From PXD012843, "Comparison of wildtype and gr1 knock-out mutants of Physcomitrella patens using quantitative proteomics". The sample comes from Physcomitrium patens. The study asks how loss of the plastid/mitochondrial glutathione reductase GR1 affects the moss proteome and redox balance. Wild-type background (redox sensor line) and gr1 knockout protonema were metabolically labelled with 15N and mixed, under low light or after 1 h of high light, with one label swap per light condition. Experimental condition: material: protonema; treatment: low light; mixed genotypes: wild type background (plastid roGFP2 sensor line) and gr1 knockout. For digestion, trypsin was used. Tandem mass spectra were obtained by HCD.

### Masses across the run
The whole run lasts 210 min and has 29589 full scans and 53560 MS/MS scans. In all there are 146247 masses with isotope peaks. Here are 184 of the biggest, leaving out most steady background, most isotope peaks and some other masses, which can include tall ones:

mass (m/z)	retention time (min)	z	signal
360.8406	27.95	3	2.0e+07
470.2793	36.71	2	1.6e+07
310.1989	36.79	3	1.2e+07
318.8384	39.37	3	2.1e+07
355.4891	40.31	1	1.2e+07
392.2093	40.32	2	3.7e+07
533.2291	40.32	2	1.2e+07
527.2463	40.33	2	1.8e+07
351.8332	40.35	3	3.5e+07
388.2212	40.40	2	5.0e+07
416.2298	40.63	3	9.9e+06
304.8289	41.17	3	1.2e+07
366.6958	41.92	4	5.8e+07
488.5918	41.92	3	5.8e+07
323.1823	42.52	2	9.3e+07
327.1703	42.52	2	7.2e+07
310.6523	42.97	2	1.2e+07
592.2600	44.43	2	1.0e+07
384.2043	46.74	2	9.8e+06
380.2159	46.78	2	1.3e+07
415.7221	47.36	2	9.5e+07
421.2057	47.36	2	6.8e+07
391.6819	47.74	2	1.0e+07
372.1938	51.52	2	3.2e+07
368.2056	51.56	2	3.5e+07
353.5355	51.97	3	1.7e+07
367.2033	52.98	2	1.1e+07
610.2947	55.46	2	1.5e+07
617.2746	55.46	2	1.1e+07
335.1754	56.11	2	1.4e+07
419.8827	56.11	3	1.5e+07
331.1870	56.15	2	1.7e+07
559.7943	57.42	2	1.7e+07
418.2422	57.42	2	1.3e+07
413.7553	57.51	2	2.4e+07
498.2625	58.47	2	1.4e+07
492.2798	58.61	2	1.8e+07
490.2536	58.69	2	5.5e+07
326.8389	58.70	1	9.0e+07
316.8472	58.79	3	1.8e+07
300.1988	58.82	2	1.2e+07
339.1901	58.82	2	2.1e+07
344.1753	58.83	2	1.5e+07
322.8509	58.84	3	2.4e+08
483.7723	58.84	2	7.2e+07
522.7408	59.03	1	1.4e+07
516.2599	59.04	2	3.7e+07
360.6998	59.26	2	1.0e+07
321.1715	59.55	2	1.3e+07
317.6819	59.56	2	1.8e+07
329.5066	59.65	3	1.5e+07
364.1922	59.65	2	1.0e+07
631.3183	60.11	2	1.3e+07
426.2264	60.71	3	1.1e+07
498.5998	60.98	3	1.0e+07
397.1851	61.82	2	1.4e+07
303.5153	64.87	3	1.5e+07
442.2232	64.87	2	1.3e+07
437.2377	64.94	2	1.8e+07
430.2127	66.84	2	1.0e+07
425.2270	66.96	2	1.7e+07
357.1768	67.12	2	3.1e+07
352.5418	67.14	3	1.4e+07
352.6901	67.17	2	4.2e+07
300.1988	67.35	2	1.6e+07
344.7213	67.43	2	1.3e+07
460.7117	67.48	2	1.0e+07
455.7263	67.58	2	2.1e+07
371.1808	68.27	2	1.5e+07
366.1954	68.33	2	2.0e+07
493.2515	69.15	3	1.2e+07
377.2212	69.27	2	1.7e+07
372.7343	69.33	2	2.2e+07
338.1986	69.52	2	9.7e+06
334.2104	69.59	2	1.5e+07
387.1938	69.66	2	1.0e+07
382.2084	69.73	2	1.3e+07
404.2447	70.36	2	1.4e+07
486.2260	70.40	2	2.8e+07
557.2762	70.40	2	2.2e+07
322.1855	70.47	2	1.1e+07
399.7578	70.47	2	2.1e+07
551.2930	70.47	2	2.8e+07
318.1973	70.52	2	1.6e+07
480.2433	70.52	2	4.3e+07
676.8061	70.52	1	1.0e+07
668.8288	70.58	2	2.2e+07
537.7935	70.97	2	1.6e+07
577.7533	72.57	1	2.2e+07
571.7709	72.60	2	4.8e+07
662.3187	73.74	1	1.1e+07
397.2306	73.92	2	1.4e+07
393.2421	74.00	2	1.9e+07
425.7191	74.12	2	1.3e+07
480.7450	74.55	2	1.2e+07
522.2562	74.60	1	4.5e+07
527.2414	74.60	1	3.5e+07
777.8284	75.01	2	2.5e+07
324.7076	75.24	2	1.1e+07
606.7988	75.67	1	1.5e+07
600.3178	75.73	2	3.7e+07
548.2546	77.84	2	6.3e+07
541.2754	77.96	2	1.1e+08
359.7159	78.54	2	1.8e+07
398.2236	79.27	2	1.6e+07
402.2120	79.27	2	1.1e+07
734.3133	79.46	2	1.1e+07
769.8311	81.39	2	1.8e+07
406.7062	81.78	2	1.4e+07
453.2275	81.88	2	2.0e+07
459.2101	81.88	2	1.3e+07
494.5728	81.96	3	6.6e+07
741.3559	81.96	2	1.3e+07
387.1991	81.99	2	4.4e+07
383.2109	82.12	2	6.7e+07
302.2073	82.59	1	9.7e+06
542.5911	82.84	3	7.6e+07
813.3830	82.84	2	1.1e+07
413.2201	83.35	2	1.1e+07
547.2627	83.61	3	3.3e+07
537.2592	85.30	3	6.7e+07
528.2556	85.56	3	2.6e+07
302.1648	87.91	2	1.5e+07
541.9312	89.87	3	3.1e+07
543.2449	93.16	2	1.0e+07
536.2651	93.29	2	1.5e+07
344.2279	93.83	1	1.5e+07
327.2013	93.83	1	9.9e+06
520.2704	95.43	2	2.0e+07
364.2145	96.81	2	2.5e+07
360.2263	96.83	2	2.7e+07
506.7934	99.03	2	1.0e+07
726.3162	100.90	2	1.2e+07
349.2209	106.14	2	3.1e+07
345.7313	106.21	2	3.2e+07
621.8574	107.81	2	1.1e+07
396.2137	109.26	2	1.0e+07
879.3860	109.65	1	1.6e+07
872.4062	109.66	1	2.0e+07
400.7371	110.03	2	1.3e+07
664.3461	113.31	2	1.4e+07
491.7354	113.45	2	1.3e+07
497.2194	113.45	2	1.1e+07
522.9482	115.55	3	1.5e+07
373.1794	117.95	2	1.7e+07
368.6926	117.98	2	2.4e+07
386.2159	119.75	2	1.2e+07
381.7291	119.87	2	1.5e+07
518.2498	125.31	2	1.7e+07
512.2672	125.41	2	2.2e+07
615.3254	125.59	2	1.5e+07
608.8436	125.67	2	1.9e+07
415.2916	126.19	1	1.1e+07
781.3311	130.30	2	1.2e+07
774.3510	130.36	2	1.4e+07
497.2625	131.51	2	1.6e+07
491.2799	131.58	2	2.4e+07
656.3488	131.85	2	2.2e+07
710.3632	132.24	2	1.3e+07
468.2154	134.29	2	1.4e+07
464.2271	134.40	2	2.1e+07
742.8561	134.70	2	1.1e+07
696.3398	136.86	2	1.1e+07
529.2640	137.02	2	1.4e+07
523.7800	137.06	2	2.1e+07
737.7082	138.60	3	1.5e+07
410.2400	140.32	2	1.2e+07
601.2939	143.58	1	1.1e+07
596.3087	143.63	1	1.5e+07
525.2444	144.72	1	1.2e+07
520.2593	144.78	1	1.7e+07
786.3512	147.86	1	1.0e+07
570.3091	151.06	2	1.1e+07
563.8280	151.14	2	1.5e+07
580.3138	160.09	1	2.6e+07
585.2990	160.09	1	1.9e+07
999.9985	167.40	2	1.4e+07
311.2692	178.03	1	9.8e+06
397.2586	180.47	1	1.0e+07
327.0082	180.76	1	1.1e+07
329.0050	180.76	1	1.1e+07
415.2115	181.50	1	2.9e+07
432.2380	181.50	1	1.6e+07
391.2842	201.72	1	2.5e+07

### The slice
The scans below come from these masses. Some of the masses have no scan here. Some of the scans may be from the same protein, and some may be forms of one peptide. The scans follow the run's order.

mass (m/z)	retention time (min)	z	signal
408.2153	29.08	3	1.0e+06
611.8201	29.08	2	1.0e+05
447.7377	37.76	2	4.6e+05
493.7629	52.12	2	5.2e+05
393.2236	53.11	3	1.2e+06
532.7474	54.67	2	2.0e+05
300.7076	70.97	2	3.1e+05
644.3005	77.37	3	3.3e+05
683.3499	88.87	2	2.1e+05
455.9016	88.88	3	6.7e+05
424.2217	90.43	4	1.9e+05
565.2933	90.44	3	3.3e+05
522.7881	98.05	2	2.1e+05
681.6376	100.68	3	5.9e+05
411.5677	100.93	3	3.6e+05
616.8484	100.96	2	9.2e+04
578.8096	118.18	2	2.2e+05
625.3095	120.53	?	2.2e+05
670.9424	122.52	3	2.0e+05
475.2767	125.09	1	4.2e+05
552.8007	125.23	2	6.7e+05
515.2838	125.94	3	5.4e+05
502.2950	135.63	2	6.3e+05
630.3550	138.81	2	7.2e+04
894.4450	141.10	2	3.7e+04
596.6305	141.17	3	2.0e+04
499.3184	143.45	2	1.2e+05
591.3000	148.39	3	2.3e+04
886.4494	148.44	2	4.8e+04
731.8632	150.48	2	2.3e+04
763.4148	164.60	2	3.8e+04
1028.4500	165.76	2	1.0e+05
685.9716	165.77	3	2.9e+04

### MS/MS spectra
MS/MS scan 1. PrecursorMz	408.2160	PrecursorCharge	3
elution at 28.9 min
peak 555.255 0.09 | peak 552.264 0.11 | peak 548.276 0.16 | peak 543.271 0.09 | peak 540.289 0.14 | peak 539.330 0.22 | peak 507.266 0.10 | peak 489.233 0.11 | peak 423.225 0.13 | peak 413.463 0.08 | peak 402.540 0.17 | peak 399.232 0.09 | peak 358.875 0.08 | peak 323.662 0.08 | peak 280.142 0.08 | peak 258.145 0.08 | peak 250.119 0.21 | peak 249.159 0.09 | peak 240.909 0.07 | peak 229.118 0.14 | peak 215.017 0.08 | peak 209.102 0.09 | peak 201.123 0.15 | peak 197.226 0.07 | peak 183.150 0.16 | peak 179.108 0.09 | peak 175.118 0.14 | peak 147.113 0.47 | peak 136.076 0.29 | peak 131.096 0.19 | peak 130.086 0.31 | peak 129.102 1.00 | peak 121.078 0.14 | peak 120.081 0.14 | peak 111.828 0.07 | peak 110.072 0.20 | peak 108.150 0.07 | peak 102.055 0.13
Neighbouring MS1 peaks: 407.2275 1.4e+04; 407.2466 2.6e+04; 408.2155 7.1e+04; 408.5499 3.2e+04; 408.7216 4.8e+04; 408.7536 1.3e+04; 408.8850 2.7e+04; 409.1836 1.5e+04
First choice: KVEADKEFEK
Certainty: 99%
Protein: Hyaluronan/mRNA-binding protein domain-containing protein (LOC112293191, A9U338)
Matched peaks: 102.055 = immonium E | 120.081 = immonium F | 129.102 = y1-H2O | 130.086 = y1-NH3 | 147.113 = y1 | 179.108 = b3(2+) | 258.145 = y2-H2O | 402.540 = parent-NH3(3+) | 423.225 = y3 | 489.233 = y8-H2O(2+) | 543.271 = b5 | 552.264 = y4

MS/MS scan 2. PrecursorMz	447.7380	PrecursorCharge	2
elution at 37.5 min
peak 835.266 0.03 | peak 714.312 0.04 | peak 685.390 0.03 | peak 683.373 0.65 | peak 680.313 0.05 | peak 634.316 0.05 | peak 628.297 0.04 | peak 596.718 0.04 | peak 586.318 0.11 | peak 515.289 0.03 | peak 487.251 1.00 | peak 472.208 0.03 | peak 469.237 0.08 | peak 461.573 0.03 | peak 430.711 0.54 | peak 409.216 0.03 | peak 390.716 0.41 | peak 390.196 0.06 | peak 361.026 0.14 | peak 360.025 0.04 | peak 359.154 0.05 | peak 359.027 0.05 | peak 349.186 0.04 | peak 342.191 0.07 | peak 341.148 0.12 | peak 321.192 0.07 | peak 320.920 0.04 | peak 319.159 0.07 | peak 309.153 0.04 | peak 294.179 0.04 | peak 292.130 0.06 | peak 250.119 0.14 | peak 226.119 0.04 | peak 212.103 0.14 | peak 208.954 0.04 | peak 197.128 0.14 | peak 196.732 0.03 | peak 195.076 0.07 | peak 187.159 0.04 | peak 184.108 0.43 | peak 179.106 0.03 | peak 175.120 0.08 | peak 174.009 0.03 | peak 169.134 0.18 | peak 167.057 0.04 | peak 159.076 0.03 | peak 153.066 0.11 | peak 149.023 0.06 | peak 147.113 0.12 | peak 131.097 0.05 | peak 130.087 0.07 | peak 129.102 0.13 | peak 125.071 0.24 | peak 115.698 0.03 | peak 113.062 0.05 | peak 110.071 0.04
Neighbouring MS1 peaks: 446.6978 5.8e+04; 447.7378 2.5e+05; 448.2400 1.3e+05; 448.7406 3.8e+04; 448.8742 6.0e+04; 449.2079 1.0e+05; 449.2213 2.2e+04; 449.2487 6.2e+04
First choice: NPPVPAGDK
Certainty: 99%
Protein: Calnexin (LOC112279926, A0A2K1KUN5)
Matched peaks: 129.102 = y1-H2O | 130.087 = y1-NH3 | 147.113 = y1 | 169.134 = PV-CO internal | 184.108 = a2 | 195.076 = b2-NH3 | 197.128 = PV internal | 212.103 = b2 | 226.119 = PAG internal | 292.130 = b3-NH3 | 294.179 = PPV internal | 309.153 = b3 | 319.159 = y3 | 341.148 = PAGD internal | 342.191 = y7(2+) | 390.196 = y4 | 390.716 = y8(2+) | 469.237 = y5-H2O | 487.251 = y5 | 586.318 = y6 | 683.373 = y7

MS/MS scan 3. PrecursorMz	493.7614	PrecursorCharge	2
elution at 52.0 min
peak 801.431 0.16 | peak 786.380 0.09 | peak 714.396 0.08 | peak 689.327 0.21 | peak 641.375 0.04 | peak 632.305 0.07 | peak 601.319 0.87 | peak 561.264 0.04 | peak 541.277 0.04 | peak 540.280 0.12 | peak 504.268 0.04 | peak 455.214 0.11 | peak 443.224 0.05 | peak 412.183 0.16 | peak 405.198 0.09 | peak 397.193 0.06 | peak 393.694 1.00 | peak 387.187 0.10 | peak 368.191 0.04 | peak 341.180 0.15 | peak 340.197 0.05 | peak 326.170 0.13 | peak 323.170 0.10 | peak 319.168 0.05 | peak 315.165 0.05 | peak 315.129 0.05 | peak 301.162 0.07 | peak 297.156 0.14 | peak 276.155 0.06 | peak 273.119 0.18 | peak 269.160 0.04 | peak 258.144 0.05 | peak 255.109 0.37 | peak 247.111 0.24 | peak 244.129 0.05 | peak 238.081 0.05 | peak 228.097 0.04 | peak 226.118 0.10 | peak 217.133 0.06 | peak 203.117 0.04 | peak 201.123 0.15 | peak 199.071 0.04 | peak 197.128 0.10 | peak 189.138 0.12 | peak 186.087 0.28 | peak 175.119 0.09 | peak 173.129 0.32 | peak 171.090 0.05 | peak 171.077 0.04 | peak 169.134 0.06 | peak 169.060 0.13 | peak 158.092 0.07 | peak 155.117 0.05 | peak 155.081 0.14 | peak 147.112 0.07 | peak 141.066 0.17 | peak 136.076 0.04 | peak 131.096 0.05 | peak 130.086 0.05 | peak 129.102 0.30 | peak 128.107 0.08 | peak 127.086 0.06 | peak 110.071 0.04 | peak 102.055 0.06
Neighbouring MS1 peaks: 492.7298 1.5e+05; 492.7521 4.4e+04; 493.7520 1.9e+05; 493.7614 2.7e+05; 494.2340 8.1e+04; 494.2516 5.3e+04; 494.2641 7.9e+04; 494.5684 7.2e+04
First choice: ANSIPVEEK
Certainty: 99%
Protein: Hyaluronan/mRNA-binding protein domain-containing protein (LOC112293191, A9U338)
Matched peaks: 102.055 = immonium E | 129.102 = y1-H2O | 130.086 = y1-NH3 | 147.112 = y1 | 158.092 = a2 | 169.060 = b2-NH3 | 186.087 = b2 | 255.109 = b3-H2O | 258.144 = y2-H2O | 273.119 = b3 | 276.155 = y2 | 297.156 = NSI-H2O internal | 301.162 = y5(2+) | 315.165 = NSI internal | 326.170 = PVE internal | 368.191 = b4-H2O | 387.187 = y3-H2O | 405.198 = y3 | 455.214 = PVEE internal | 504.268 = y4 | 601.319 = y5 | 714.396 = y6 | 801.431 = y7

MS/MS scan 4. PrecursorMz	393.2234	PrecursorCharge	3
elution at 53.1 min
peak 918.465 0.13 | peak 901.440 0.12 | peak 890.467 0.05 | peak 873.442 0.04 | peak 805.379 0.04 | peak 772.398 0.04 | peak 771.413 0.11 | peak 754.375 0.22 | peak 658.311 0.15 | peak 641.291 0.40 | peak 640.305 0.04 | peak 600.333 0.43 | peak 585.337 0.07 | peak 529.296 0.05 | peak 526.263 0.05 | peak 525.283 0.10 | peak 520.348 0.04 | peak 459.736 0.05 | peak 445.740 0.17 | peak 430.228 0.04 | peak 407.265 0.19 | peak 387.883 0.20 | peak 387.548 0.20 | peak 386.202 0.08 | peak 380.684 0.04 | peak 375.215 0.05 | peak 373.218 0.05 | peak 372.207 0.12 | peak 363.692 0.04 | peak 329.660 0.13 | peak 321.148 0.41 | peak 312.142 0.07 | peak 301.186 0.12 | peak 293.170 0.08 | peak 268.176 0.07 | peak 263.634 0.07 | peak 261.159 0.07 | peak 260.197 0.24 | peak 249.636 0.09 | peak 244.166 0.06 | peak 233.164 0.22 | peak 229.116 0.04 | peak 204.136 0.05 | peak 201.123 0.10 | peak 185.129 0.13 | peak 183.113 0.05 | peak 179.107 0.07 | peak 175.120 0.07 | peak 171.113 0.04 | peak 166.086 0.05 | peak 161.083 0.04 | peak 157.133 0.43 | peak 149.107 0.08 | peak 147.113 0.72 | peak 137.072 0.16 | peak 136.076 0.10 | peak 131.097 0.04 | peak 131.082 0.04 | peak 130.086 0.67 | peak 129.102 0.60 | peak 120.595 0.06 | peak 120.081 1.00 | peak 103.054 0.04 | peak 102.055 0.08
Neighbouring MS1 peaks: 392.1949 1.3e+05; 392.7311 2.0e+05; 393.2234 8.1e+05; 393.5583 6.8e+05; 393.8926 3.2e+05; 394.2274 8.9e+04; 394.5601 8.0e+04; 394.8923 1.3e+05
First choice: KREEDIFIK
Certainty: 99%
Protein: Hyaluronan/mRNA-binding protein domain-containing protein (LOC112293191, A9U338)
Matched peaks: 102.055 = immonium E | 120.081 = immonium F | 129.102 = y1-H2O | 130.086 = y1-NH3 | 147.113 = y1 | 201.123 = DI-CO internal | 204.136 = y3(2+) | 229.116 = DI internal | 233.164 = IF-CO internal | 260.197 = y2 | 261.159 = IF internal | 263.634 = b4-NH3(2+) | 268.176 = b2-NH3 | 321.148 = b5-NH3(2+) | 329.660 = b5(2+) | 386.202 = b6(2+) | 387.548 = parent-NH3(3+) | 387.883 = parent-NH3(3+) 13C | 407.265 = y3 | 459.736 = b7(2+) | 520.348 = y4 | 525.283 = y8(2+) | 526.263 = b4-NH3 | 640.305 = b5-H2O | 641.291 = b5-NH3 | 658.311 = b5 | 754.375 = b6-NH3 | 890.467 = a7 | 901.440 = b7-NH3 | 918.465 = b7

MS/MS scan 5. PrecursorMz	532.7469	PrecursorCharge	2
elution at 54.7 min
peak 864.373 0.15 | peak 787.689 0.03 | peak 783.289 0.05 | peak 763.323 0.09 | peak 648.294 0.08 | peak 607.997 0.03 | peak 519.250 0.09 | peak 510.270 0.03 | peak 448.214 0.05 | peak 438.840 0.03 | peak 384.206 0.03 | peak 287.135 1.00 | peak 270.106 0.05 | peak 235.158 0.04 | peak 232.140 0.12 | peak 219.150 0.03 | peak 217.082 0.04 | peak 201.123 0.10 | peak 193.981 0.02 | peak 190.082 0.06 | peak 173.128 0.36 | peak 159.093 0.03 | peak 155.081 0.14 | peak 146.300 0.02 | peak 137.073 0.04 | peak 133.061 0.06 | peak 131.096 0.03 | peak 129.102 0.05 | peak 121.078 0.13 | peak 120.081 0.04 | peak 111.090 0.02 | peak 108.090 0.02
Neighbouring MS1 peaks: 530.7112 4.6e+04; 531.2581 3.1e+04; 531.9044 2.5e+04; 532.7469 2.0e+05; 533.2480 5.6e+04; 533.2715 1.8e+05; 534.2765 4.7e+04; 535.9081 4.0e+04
First choice: SLTDEATDGR
Certainty: 99%
Protein: FAD-binding domain-containing protein (LOC112280063, A0A2K1KTL8)
Matched peaks: 173.128 = a2 | 201.123 = b2 | 232.140 = y2 | 448.214 = y4 | 519.250 = y5 | 648.294 = y6 | 763.323 = y7 | 864.373 = y8

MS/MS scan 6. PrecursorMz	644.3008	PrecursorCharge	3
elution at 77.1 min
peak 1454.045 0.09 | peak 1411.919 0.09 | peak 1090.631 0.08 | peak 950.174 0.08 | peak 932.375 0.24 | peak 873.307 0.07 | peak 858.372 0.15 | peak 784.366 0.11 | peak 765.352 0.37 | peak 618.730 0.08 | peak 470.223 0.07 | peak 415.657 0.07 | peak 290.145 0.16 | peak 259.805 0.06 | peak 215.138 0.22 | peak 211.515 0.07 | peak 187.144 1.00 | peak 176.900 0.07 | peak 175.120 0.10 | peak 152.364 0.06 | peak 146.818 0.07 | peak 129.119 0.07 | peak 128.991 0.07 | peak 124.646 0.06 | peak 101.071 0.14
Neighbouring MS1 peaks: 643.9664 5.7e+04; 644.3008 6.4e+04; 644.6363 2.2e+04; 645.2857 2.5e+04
First choice: TIADPEDKKPEDWDDR at M+1
Certainty: 90%
Protein: Calnexin (LOC112279926, A0A2K1KUN5)
Matched peaks: 175.120 = y1 | 187.144 = a2 | 215.138 = b2 | 290.145 = y2 | 470.223 = PEDK internal | 765.352 = y12(2+) | 858.372 = y14(2+) | 932.375 = y7

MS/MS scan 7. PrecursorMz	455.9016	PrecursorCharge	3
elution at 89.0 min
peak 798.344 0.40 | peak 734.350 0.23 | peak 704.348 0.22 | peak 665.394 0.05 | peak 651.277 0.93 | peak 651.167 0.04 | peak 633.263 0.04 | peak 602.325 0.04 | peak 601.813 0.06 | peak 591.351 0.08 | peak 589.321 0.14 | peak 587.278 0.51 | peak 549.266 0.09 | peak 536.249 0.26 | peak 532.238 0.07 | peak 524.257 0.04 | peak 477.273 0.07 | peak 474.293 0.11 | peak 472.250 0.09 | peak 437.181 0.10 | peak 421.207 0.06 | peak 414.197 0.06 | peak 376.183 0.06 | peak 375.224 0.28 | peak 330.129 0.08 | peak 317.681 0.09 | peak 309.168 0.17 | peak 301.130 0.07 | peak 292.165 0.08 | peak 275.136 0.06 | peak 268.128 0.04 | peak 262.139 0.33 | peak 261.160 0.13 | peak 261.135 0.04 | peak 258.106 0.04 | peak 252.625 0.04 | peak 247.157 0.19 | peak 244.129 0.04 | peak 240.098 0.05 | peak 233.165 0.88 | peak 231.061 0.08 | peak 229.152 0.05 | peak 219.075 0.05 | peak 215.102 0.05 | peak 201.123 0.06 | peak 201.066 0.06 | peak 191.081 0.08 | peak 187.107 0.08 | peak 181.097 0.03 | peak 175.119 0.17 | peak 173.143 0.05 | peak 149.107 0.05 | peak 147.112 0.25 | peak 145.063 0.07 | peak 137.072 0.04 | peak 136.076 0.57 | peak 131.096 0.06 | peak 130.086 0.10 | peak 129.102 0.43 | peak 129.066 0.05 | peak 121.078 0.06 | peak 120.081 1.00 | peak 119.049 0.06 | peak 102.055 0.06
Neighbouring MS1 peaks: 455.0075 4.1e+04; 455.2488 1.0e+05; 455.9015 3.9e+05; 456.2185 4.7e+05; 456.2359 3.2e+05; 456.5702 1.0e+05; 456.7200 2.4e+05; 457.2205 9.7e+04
First choice: YKEQIDDVLDK
Certainty: 99%
Protein: Calnexin (LOC112279926, A0A2K1KUN5)
Matched peaks: 102.055 = immonium E | 129.102 = y1-H2O | 130.086 = y1-NH3 | 136.076 = immonium Y | 147.112 = y1 | 244.129 = y2-H2O | 262.139 = y2 | 275.136 = b4(2+) | 292.165 = b2 | 330.129 = DDV internal | 375.224 = y3 | 421.207 = b3 | 474.293 = y4 | 532.238 = b4-NH3 | 549.266 = b4 | 589.321 = y5 | 601.813 = y10(2+) | 704.348 = y6
Likely also present: LFDVM[+15.9949]DR/2 at m/z 456.22, with 175.119 = y1 | 261.160 = b2 | 437.181 = y3 | 536.249 = y4 | 651.277 = y5 | 798.344 = y6

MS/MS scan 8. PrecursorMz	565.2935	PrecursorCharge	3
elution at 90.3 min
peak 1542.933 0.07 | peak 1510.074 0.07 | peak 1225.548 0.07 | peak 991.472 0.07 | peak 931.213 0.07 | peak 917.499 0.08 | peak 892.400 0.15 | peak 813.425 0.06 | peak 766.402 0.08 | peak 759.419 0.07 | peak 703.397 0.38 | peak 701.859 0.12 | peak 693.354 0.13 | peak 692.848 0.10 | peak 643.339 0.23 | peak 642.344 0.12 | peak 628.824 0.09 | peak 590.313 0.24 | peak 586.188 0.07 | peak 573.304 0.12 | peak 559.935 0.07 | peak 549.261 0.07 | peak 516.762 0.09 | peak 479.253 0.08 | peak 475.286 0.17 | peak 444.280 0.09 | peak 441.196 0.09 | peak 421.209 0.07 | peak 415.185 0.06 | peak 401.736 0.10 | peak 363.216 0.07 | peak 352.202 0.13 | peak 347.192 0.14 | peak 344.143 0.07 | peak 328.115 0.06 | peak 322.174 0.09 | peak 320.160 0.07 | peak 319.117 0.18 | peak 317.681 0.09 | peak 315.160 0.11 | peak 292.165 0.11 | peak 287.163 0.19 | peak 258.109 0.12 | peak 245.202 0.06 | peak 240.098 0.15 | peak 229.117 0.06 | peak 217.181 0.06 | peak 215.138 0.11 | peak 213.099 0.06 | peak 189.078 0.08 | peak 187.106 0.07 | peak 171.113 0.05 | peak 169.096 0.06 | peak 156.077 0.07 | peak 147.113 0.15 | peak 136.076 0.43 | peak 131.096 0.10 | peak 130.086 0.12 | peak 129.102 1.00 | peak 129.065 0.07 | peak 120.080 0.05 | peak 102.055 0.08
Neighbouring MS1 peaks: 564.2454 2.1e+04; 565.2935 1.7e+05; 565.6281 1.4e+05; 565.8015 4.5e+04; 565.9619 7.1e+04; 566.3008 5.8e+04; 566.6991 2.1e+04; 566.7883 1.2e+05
Relative to scan 7, this peptide measures about 328.18 Da heavier. The peaks in common include scan 7's b2, b3, b4 and y1. Shifted by that mass: that scan's y2 to 590.313 (y5 here), y3 to 703.397 (y6 here), y5 to 917.499 (y8 here).
First choice: YKEQIDDVLDKAEK
Certainty: 99%
Protein: Calnexin (LOC112279926, A0A2K1KUN5)
Matched peaks: 102.055 = immonium E | 129.102 = y1-H2O | 130.086 = y1-NH3 | 136.076 = immonium Y | 147.113 = y1 | 229.117 = ID internal | 240.098 = EQ-H2O internal | 258.109 = EQ internal | 292.165 = b2 | 344.143 = IDD internal | 347.192 = y3 | 352.202 = y6(2+) | 401.736 = y7(2+) | 421.209 = b3 | 475.286 = y4 | 516.762 = y9(2+) | 549.261 = b4 | 573.304 = y10(2+) | 590.313 = y5 | 628.824 = y11-NH3(2+) | 692.848 = y12-H2O(2+) | 693.354 = y12-H2O(2+) 13C | 701.859 = y12(2+) | 703.397 = y6 | 892.400 = b7 | 917.499 = y8 | 991.472 = b8

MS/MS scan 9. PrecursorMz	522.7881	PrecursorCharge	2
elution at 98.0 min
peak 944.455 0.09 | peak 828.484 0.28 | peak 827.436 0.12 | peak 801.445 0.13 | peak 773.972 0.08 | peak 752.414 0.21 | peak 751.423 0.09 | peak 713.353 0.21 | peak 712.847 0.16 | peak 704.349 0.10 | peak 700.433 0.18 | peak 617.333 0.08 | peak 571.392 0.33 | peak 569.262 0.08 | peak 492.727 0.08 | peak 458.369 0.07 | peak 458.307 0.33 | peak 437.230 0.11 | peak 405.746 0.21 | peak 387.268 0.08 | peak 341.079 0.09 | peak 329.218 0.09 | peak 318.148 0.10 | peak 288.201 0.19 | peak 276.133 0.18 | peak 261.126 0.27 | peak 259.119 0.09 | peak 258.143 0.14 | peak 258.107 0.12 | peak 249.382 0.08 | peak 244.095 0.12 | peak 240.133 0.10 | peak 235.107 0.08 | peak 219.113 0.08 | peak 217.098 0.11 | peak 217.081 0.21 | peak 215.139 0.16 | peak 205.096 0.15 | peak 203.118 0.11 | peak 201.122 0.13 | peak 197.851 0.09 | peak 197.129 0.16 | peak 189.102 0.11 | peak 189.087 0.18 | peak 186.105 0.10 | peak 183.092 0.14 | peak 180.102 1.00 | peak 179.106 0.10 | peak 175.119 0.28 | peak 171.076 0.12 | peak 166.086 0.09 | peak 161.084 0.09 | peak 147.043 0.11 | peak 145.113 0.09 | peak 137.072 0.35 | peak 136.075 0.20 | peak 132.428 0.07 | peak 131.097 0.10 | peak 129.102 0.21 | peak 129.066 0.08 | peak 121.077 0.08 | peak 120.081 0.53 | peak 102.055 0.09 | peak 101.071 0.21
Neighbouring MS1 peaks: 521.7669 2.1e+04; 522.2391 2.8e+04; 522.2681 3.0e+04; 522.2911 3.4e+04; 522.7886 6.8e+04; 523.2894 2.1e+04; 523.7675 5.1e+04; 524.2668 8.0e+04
First choice: TDQELAVLR
Certainty: 99%
Protein: Eukaryotic translation initiation factor 3 subunit L (PHYPA_031216, A9TY01)
Matched peaks: 101.071 = immonium Q | 102.055 = immonium E | 175.119 = y1 | 189.087 = a2 | 217.081 = b2 | 288.201 = y2 | 387.268 = y3 | 405.746 = y7-H2O(2+) | 458.307 = y4 | 569.262 = b5-H2O | 571.392 = y5 | 700.433 = y6 | 828.484 = y7

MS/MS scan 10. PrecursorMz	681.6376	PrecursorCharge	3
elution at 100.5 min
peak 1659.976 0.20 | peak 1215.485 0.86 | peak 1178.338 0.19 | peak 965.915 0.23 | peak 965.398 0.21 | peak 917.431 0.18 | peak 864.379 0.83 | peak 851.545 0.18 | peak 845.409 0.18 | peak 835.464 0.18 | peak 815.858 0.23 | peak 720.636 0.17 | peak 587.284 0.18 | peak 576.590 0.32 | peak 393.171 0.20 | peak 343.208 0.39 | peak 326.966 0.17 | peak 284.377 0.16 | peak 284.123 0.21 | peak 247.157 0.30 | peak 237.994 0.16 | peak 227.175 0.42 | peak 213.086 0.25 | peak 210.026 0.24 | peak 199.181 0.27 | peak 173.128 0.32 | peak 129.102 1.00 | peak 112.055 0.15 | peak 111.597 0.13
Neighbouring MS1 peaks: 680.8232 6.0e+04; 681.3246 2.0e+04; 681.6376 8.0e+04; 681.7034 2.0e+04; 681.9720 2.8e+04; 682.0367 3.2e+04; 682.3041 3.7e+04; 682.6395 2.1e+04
First choice: ISDPDATKPDDWDEDAPR
Certainty: 90%
Protein: Calnexin (LOC112279926, A0A2K1KUN5)
Matched peaks: 173.128 = a2 | 284.123 = PDA internal | 343.208 = y3 | 576.590 = y15(3+) | 587.284 = y5 | 815.858 = y14(2+) | 864.379 = y15(2+) | 965.398 = y17(2+) | 1215.485 = y10

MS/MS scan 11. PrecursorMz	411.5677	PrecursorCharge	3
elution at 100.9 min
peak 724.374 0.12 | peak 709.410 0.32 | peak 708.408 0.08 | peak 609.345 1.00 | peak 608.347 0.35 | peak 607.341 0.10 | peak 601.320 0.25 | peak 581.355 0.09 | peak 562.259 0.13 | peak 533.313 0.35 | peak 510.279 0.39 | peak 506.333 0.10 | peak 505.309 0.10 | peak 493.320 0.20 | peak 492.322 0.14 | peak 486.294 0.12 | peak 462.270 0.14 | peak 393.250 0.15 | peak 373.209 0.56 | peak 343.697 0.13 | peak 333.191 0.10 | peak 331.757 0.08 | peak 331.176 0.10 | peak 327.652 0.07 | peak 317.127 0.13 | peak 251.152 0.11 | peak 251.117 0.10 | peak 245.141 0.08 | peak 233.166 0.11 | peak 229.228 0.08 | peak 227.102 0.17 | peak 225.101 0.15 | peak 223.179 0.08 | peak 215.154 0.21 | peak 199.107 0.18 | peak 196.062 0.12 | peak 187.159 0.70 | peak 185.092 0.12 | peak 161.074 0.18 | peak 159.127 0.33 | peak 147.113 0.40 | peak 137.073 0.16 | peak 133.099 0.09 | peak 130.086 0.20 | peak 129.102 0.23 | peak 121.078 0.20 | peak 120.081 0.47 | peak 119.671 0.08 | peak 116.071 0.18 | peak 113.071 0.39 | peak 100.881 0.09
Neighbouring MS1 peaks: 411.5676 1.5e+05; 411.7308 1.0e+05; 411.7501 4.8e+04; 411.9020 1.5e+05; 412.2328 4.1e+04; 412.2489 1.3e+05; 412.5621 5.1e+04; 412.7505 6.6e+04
First choice: KYGIAVDLPEK
Certainty: 99%
Protein: Calnexin (LOC112279926, A0A2K1KUN5)
Matched peaks: 129.102 = y1-H2O | 130.086 = y1-NH3 | 147.113 = y1 | 331.176 = b3-H2O | 373.209 = y3 | 462.270 = b4 | 486.294 = y4 | 533.313 = b5 | 601.320 = y5

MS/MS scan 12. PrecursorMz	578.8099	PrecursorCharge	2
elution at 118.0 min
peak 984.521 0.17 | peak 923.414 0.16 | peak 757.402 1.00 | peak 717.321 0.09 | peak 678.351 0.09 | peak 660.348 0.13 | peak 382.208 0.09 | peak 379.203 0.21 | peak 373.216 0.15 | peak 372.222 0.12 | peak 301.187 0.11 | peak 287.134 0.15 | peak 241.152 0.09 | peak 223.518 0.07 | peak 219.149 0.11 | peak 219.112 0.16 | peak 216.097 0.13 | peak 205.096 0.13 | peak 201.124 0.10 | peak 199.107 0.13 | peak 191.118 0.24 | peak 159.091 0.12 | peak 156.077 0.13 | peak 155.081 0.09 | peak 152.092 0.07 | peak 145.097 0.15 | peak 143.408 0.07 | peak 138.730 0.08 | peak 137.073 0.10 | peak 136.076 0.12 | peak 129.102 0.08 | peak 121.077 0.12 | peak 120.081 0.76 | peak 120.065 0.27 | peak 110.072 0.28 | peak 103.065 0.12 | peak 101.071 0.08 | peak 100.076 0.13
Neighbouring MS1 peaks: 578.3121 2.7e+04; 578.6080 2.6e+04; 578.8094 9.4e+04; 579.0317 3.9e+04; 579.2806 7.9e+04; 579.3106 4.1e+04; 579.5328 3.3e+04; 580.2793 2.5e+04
First choice: ATGGLPTWPTR
Certainty: 99%
Protein: Leucine-rich repeat-containing N-terminal plant-type domain-containing protein (LOC112295723, A9T6U7)
Matched peaks: 145.097 = a2 | 155.081 = b2-H2O | 159.091 = immonium W | 216.097 = TGG internal | 287.134 = b4 | 373.216 = y3 | 379.203 = y6(2+) | 382.208 = b5-H2O | 660.348 = y5 | 757.402 = y6 | 984.521 = y9

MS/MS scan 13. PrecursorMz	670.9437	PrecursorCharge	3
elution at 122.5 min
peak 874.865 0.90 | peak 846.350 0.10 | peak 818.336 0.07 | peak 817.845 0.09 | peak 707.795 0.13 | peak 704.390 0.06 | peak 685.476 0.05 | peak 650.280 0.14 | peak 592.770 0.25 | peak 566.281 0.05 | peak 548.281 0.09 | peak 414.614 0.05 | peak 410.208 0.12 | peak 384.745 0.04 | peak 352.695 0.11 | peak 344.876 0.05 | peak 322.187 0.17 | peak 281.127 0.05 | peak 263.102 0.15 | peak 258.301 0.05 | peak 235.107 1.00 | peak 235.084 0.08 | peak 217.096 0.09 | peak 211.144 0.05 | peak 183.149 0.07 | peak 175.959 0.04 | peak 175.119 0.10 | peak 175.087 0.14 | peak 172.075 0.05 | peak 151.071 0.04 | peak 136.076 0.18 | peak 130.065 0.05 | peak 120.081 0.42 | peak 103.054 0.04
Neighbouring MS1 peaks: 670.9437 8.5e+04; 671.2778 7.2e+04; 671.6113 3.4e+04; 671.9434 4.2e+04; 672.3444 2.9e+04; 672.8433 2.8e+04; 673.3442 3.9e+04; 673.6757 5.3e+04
First choice: DFGGGYDDSYDDRPEFR
Certainty: 99%
Protein: Eukaryotic translation initiation factor 3 subunit L (PHYPA_031216, A9TY01)
Matched peaks: 120.081 = immonium F | 136.076 = immonium Y | 175.119 = y1 | 235.107 = a2 | 263.102 = b2 | 322.187 = y2 | 352.695 = y5(2+) | 410.208 = y6(2+) | 548.281 = y4 | 592.770 = y9(2+) | 650.280 = y10(2+) | 704.390 = y5 | 707.795 = y11(2+) | 817.845 = y13(2+) | 846.350 = y14(2+) | 874.865 = y15(2+)

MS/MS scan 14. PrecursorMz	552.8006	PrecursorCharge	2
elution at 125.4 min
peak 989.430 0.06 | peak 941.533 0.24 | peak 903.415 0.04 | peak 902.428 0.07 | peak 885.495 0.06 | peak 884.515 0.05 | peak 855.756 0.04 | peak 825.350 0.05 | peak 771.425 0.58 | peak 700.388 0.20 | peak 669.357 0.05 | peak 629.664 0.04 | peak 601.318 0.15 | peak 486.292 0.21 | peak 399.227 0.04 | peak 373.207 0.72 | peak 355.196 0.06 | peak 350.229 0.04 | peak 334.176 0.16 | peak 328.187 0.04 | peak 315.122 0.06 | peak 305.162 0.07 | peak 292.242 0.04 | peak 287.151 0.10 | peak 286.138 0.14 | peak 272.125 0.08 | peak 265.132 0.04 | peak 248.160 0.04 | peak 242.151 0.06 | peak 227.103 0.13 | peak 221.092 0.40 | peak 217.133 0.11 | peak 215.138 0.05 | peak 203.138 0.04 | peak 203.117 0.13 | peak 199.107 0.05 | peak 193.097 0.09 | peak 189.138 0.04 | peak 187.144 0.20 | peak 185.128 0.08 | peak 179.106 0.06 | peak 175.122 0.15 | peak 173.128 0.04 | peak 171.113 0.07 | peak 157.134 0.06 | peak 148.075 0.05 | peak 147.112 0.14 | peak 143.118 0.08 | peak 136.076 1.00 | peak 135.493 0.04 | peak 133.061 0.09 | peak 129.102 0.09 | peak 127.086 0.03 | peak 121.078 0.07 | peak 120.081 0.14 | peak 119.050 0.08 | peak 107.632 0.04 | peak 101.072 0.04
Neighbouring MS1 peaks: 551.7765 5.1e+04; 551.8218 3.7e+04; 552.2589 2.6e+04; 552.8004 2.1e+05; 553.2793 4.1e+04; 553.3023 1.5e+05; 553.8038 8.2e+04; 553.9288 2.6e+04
Against scan 11, this peptide measures about 128.09 Da lighter. The peaks in common include scan 11's y1, y3, y4 and y5. Shifted by that mass: scan 11's b4 to 334.176 (b3 here).
First choice: YGIAVDLPEK
Certainty: 99%
Protein: Calnexin (LOC112279926, A0A2K1KUN5)
Matched peaks: 129.102 = y1-H2O | 136.076 = immonium Y | 143.118 = GI-CO internal | 147.112 = y1 | 157.134 = IA-CO internal | 171.113 = GI internal | 185.128 = IA internal | 193.097 = a2 | 199.107 = PE-CO internal | 221.092 = b2 | 227.103 = PE internal | 242.151 = GIA internal | 286.138 = AVD internal | 328.187 = VDL internal | 334.176 = b3 | 355.196 = y3-H2O | 373.207 = y3 | 399.227 = IAVD internal | 486.292 = y4 | 601.318 = y5 | 700.388 = y6 | 771.425 = y7 | 884.515 = y8 | 941.533 = y9

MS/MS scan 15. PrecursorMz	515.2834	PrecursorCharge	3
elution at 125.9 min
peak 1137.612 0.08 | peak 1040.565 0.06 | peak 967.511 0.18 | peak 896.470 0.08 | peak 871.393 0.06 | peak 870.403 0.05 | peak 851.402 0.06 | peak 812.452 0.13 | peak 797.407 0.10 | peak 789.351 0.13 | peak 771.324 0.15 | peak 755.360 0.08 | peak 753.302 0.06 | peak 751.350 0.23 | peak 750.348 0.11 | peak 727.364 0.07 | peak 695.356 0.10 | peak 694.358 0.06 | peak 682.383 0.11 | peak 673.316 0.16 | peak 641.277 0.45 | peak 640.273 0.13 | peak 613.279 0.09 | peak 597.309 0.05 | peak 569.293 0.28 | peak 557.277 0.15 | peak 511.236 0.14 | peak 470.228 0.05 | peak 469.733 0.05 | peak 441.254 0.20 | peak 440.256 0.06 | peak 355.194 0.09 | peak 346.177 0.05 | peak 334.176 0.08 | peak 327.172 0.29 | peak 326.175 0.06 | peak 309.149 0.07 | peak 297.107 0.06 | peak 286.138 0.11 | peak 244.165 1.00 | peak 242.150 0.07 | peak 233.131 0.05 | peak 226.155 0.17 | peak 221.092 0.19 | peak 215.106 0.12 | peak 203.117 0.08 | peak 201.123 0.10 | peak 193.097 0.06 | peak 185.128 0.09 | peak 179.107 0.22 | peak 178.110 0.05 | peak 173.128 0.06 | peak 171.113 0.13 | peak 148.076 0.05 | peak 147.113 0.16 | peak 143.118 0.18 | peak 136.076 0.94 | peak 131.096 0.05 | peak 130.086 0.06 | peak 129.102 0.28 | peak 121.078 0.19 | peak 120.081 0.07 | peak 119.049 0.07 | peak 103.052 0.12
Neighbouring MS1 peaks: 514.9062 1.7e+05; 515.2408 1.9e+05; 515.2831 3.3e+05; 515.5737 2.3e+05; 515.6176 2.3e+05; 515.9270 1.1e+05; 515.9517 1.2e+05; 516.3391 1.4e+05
Compared with scan 14, this peptide measures about 439.24 Da heavier. Shared peaks include scan 14's b2, b3 and y1. Shifted by that mass: that scan's y3 to 812.452 (y7 here), y5 to 1040.565 (y9 here).
First choice: YGIAVDLPEKVDPK
Certainty: 90%
Protein: Calnexin (LOC112279926, A0A2K1KUN5)
Matched peaks: 129.102 = y1-H2O | 130.086 = y1-NH3 | 136.076 = immonium Y | 147.113 = y1 | 193.097 = a2 | 221.092 = b2 | 226.155 = y2-H2O | 242.150 = GIA internal | 244.165 = y2 | 286.138 = AVD internal | 334.176 = b3 | 569.293 = PEKVD internal | 682.383 = y13-NH3(2+) | 812.452 = y7 | 1040.565 = y9

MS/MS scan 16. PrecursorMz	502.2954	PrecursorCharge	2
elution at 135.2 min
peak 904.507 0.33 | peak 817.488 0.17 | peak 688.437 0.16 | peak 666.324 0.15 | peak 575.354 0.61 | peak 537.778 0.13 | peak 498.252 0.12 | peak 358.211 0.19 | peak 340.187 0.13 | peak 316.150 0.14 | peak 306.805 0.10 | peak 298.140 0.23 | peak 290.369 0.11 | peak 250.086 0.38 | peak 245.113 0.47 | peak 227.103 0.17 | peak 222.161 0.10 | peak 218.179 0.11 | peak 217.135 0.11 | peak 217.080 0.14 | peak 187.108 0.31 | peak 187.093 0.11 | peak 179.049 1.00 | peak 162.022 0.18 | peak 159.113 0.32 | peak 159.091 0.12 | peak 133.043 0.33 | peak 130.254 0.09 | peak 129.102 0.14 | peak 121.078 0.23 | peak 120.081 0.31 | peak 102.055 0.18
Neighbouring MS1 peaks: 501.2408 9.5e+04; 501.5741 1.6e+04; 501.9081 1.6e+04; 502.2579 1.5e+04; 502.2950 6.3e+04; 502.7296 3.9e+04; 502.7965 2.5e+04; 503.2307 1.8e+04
First choice: VSEIPFLAK
Certainty: 99%
Protein: Calnexin (LOC112279926, A0A2K1KUN5)
Matched peaks: 102.055 = immonium E | 120.081 = immonium F | 129.102 = y1-H2O | 159.113 = a2 | 187.108 = b2 | 298.140 = b3-H2O | 316.150 = b3 | 340.187 = EIP internal | 358.211 = IPF internal | 575.354 = y5 | 688.437 = y6 | 817.488 = y7 | 904.507 = y8

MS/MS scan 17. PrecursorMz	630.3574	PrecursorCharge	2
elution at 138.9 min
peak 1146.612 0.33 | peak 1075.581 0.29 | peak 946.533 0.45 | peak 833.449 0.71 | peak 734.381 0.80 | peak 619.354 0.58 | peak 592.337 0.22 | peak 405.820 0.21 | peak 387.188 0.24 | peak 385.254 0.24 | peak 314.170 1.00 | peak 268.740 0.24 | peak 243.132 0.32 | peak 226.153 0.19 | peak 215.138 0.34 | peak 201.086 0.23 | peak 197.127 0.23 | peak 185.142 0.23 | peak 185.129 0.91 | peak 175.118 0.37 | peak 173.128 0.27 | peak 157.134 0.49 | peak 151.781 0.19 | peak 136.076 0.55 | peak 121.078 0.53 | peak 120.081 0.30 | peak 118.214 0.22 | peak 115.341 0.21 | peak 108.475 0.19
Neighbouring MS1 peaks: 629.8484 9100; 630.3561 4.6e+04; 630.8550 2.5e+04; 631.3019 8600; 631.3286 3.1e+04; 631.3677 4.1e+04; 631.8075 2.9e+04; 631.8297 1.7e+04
First choice: IAEIVDYAPIR
Certainty: 99%
Protein: Uncharacterized protein (LOC112290975, A9RYL7)
Matched peaks: 136.076 = immonium Y | 157.134 = a2 | 175.118 = y1 | 185.129 = b2 | 201.086 = AE internal | 215.138 = EI-CO internal | 243.132 = EI internal | 314.170 = b3 | 385.254 = y3 | 619.354 = y5 | 734.381 = y6 | 833.449 = y7 | 946.533 = y8 | 1075.581 = y9 | 1146.612 = y10

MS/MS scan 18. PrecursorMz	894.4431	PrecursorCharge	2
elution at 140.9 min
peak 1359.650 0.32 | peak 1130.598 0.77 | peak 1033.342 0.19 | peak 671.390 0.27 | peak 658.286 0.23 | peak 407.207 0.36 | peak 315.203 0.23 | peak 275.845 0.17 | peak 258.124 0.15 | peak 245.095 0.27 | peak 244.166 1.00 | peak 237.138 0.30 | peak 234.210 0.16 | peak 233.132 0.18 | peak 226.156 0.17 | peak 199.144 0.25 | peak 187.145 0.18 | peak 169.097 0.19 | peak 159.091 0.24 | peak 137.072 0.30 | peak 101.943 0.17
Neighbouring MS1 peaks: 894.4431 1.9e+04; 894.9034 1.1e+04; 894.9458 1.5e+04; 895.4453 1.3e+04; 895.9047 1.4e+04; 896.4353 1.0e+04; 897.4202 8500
First choice: APM[+15.9949]IDNPAYQGIWAPK
Certainty: 90%
Protein: Calnexin (LOC112279926, A0A2K1KUN5)
Matched peaks: 159.091 = immonium W | 169.097 = b2 | 226.156 = y2-H2O | 244.166 = y2 | 245.095 = PM[+15.9949] internal | 258.124 = WA internal | 315.203 = y3 | 658.286 = b6 | 671.390 = y6 | 1130.598 = y10 | 1359.650 = y12

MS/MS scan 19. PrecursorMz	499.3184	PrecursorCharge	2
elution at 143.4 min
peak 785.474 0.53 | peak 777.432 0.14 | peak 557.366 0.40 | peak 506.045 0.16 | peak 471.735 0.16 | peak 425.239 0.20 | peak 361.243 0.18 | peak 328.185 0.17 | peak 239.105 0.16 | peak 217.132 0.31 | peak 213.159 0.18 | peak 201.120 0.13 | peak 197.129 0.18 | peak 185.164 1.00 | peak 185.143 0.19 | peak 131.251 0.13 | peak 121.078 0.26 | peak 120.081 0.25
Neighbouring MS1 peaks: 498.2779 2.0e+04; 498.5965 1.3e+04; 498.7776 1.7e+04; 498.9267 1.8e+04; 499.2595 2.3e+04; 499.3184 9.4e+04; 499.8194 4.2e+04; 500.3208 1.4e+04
First choice: VLDLPVLTK
Certainty: 98%
Protein: FAD-binding domain-containing protein (LOC112280063, A0A2K1KTL8)
Matched peaks: 185.164 = a2 | 197.129 = PV internal | 213.159 = b2 | 328.185 = b3 | 361.243 = y3 | 425.239 = DLPV internal | 557.366 = y5 | 785.474 = y7

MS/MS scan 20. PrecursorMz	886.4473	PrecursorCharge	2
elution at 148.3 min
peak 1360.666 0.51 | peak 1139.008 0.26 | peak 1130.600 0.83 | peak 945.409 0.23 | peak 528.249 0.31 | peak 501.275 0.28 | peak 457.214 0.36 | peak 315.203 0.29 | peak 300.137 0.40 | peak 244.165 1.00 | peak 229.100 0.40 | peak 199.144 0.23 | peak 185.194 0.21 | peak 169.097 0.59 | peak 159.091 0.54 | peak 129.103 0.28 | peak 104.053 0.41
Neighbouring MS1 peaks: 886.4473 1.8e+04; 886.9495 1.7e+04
Compared with scan 18, this peptide measures about 15.99 Da lighter. Recurring here: scan 18's b2, y2, y3 and y10.
First choice: APMIDNPAYQGIWAPK
Certainty: 90%
Protein: Calnexin (LOC112279926, A0A2K1KUN5)
Matched peaks: 104.053 = immonium M | 129.103 = y1-H2O | 159.091 = immonium W | 169.097 = b2 | 229.100 = PM internal | 244.165 = y2 | 300.137 = b3 | 315.203 = y3 | 457.214 = PMID internal | 528.249 = b5 | 1130.600 = y10

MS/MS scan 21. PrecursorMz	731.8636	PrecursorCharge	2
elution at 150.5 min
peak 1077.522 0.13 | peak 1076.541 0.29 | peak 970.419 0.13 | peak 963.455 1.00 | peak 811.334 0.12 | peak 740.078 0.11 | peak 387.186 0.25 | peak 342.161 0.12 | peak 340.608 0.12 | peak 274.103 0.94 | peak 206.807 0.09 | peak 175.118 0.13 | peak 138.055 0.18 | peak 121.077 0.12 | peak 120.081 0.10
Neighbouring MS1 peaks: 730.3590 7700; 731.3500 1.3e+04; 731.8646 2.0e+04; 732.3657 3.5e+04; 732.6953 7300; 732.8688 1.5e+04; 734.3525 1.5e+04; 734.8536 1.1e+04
First choice: TGDLLGSWELSER
Certainty: 90%
Protein: FAD-binding domain-containing protein (LOC112280063, A0A2K1KTL8)
Matched peaks: 175.118 = y1 | 274.103 = b3 | 387.186 = b4 | 963.455 = y8 | 1076.541 = y9

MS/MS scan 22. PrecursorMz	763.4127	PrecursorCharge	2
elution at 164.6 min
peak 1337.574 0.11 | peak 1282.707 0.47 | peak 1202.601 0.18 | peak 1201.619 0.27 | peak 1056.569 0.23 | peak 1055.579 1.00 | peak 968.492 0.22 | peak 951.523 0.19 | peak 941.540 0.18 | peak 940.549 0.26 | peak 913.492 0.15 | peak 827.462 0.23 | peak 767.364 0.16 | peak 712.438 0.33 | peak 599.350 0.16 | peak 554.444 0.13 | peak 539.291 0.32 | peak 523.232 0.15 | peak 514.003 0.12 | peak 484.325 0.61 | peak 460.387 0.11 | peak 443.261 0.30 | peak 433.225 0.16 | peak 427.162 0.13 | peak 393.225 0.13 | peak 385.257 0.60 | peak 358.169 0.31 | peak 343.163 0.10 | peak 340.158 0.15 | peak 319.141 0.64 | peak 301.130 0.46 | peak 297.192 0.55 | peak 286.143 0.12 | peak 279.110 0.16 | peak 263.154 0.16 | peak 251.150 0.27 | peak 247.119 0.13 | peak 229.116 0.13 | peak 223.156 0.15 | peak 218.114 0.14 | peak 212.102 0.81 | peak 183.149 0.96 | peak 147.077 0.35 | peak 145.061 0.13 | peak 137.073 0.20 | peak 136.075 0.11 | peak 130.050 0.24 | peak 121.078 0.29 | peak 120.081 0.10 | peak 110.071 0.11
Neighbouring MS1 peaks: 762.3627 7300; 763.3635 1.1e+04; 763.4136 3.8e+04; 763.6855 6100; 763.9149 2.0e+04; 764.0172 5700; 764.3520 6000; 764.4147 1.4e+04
First choice: SGVGGIDLDLDVPIR
Certainty: 99%
Protein: Leucine-rich repeat-containing N-terminal plant-type domain-containing protein (LOC112295723, A9T6U7)
Matched peaks: 145.061 = b2 | 286.143 = GID internal | 340.158 = b5-H2O | 343.163 = GGID internal | 358.169 = b5 | 385.257 = y3 | 484.325 = y4 | 599.350 = y5 | 712.438 = y6 | 827.462 = y7 | 940.549 = y8 | 1055.579 = y9 | 1282.707 = y12

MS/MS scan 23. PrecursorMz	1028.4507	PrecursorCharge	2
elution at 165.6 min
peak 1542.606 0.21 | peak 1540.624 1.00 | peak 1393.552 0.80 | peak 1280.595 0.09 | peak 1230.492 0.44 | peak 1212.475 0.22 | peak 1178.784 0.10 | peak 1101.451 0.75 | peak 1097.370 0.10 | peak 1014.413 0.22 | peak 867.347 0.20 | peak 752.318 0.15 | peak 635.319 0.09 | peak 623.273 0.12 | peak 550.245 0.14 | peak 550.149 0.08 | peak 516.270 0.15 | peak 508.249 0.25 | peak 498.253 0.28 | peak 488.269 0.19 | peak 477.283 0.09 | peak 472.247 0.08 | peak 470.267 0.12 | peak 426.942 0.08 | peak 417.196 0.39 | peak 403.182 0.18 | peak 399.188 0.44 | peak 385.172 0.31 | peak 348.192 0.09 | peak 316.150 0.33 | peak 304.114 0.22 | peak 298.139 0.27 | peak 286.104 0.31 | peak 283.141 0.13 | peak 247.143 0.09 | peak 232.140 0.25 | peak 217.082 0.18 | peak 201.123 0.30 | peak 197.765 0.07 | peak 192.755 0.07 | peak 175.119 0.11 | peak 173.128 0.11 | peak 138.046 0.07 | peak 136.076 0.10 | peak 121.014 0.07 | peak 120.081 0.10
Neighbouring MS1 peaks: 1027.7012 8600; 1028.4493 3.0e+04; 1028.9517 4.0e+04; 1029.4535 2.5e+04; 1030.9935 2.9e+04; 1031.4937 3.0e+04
First choice: LSDTVFYESFDEDFEGR
Certainty: 99%
Protein: Calnexin (LOC112279926, A0A2K1KUN5)
Matched peaks: 120.081 = immonium F | 136.076 = immonium Y | 173.128 = a2 | 175.119 = y1 | 201.123 = b2 | 217.082 = DT internal | 232.140 = y2 | 247.143 = VF internal | 286.104 = SDT-H2O internal | 298.139 = b3-H2O | 304.114 = SDT internal | 316.150 = b3 | 348.192 = TVF internal | 399.188 = b4-H2O | 403.182 = SDTV internal | 417.196 = b4 | 488.269 = a5 | 498.253 = b5-H2O | 508.249 = y4 | 516.270 = b5 | 623.273 = y5 | 752.318 = y6 | 867.347 = y7 | 1014.413 = y8 | 1101.451 = y9 | 1212.475 = y10-H2O | 1230.492 = y10 | 1393.552 = y11 | 1540.624 = y12

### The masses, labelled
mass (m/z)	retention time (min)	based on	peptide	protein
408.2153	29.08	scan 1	KVEADKEFEK	Hyaluronan/mRNA-binding protein domain-containing protein (A9U338)
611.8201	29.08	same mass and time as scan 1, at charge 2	KVEADKEFEK	Hyaluronan/mRNA-binding protein domain-containing protein (A9U338)
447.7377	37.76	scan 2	NPPVPAGDK	Calnexin (A0A2K1KUN5)
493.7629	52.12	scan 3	ANSIPVEEK	Hyaluronan/mRNA-binding protein domain-containing protein (A9U338)
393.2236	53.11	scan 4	KREEDIFIK	Hyaluronan/mRNA-binding protein domain-containing protein (A9U338)
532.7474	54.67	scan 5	SLTDEATDGR	FAD-binding domain-containing protein (A0A2K1KTL8)
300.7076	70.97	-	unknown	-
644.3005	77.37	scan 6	TIADPEDKKPEDWDDR at M+1	Calnexin (A0A2K1KUN5)
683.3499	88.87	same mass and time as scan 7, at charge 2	YKEQIDDVLDK	Calnexin (A0A2K1KUN5)
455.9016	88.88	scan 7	YKEQIDDVLDK	Calnexin (A0A2K1KUN5)
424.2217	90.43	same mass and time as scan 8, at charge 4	YKEQIDDVLDKAEK	Calnexin (A0A2K1KUN5)
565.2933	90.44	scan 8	YKEQIDDVLDKAEK	Calnexin (A0A2K1KUN5)
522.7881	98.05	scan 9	TDQELAVLR	Eukaryotic translation initiation factor 3 subunit L (A9TY01)
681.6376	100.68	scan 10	ISDPDATKPDDWDEDAPR	Calnexin (A0A2K1KUN5)
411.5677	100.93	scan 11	KYGIAVDLPEK	Calnexin (A0A2K1KUN5)
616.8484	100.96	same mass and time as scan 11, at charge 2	KYGIAVDLPEK	Calnexin (A0A2K1KUN5)
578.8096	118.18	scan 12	ATGGLPTWPTR	Leucine-rich repeat-containing N-terminal plant-type domain-containing protein (A9T6U7)
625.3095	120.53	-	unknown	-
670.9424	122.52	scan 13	DFGGGYDDSYDDRPEFR	Eukaryotic translation initiation factor 3 subunit L (A9TY01)
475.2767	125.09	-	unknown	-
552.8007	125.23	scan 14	YGIAVDLPEK	Calnexin (A0A2K1KUN5)
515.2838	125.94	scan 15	YGIAVDLPEKVDPK	Calnexin (A0A2K1KUN5)
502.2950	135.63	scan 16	VSEIPFLAK	Calnexin (A0A2K1KUN5)
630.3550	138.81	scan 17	IAEIVDYAPIR	Uncharacterized protein (A9RYL7)
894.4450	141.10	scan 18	APM[+15.9949]IDNPAYQGIWAPK	Calnexin (A0A2K1KUN5)
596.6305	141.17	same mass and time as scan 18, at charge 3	APM[+15.9949]IDNPAYQGIWAPK	Calnexin (A0A2K1KUN5)
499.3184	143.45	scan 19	VLDLPVLTK	FAD-binding domain-containing protein (A0A2K1KTL8)
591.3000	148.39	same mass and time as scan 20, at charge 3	APMIDNPAYQGIWAPK	Calnexin (A0A2K1KUN5)
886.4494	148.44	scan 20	APMIDNPAYQGIWAPK	Calnexin (A0A2K1KUN5)
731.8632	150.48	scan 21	TGDLLGSWELSER	FAD-binding domain-containing protein (A0A2K1KTL8)
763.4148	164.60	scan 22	SGVGGIDLDLDVPIR	Leucine-rich repeat-containing N-terminal plant-type domain-containing protein (A9T6U7)
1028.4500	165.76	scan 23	LSDTVFYESFDEDFEGR	Calnexin (A0A2K1KUN5)
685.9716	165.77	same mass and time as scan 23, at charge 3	LSDTVFYESFDEDFEGR	Calnexin (A0A2K1KUN5)

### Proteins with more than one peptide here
- Scans 1, 3 and 4: 3 peptides of Hyaluronan/mRNA-binding protein domain-containing protein (LOC112293191, A9U338). These scans cover residues 25-33, 274-283 and 291-299 of its 403 residues.
- Scans 2, 6, 7, 8, 10, 11, 14, 15, 16, 18, 20 and 23: 11 peptides of Calnexin (LOC112279926, A0A2K1KUN5). These scans cover residues 28-44, 78-92, 172-180, 223-238, 241-258, 333-348 and 443-465 of its 549 residues.
- Scans 5, 19 and 21: 3 peptides of FAD-binding domain-containing protein (LOC112280063, A0A2K1KTL8). These scans cover residues 115-127, 262-271 and 313-321 of its 417 residues.
- Scans 9 and 13: 2 peptides of Eukaryotic translation initiation factor 3 subunit L (PHYPA_031216, A9TY01). These scans cover residues 8-24 and 179-187 of its 531 residues.
- Scans 12 and 22: 2 peptides of Leucine-rich repeat-containing N-terminal plant-type domain-containing protein (LOC112295723, A9T6U7). These scans cover residues 74-88 and 229-239 of its 309 residues.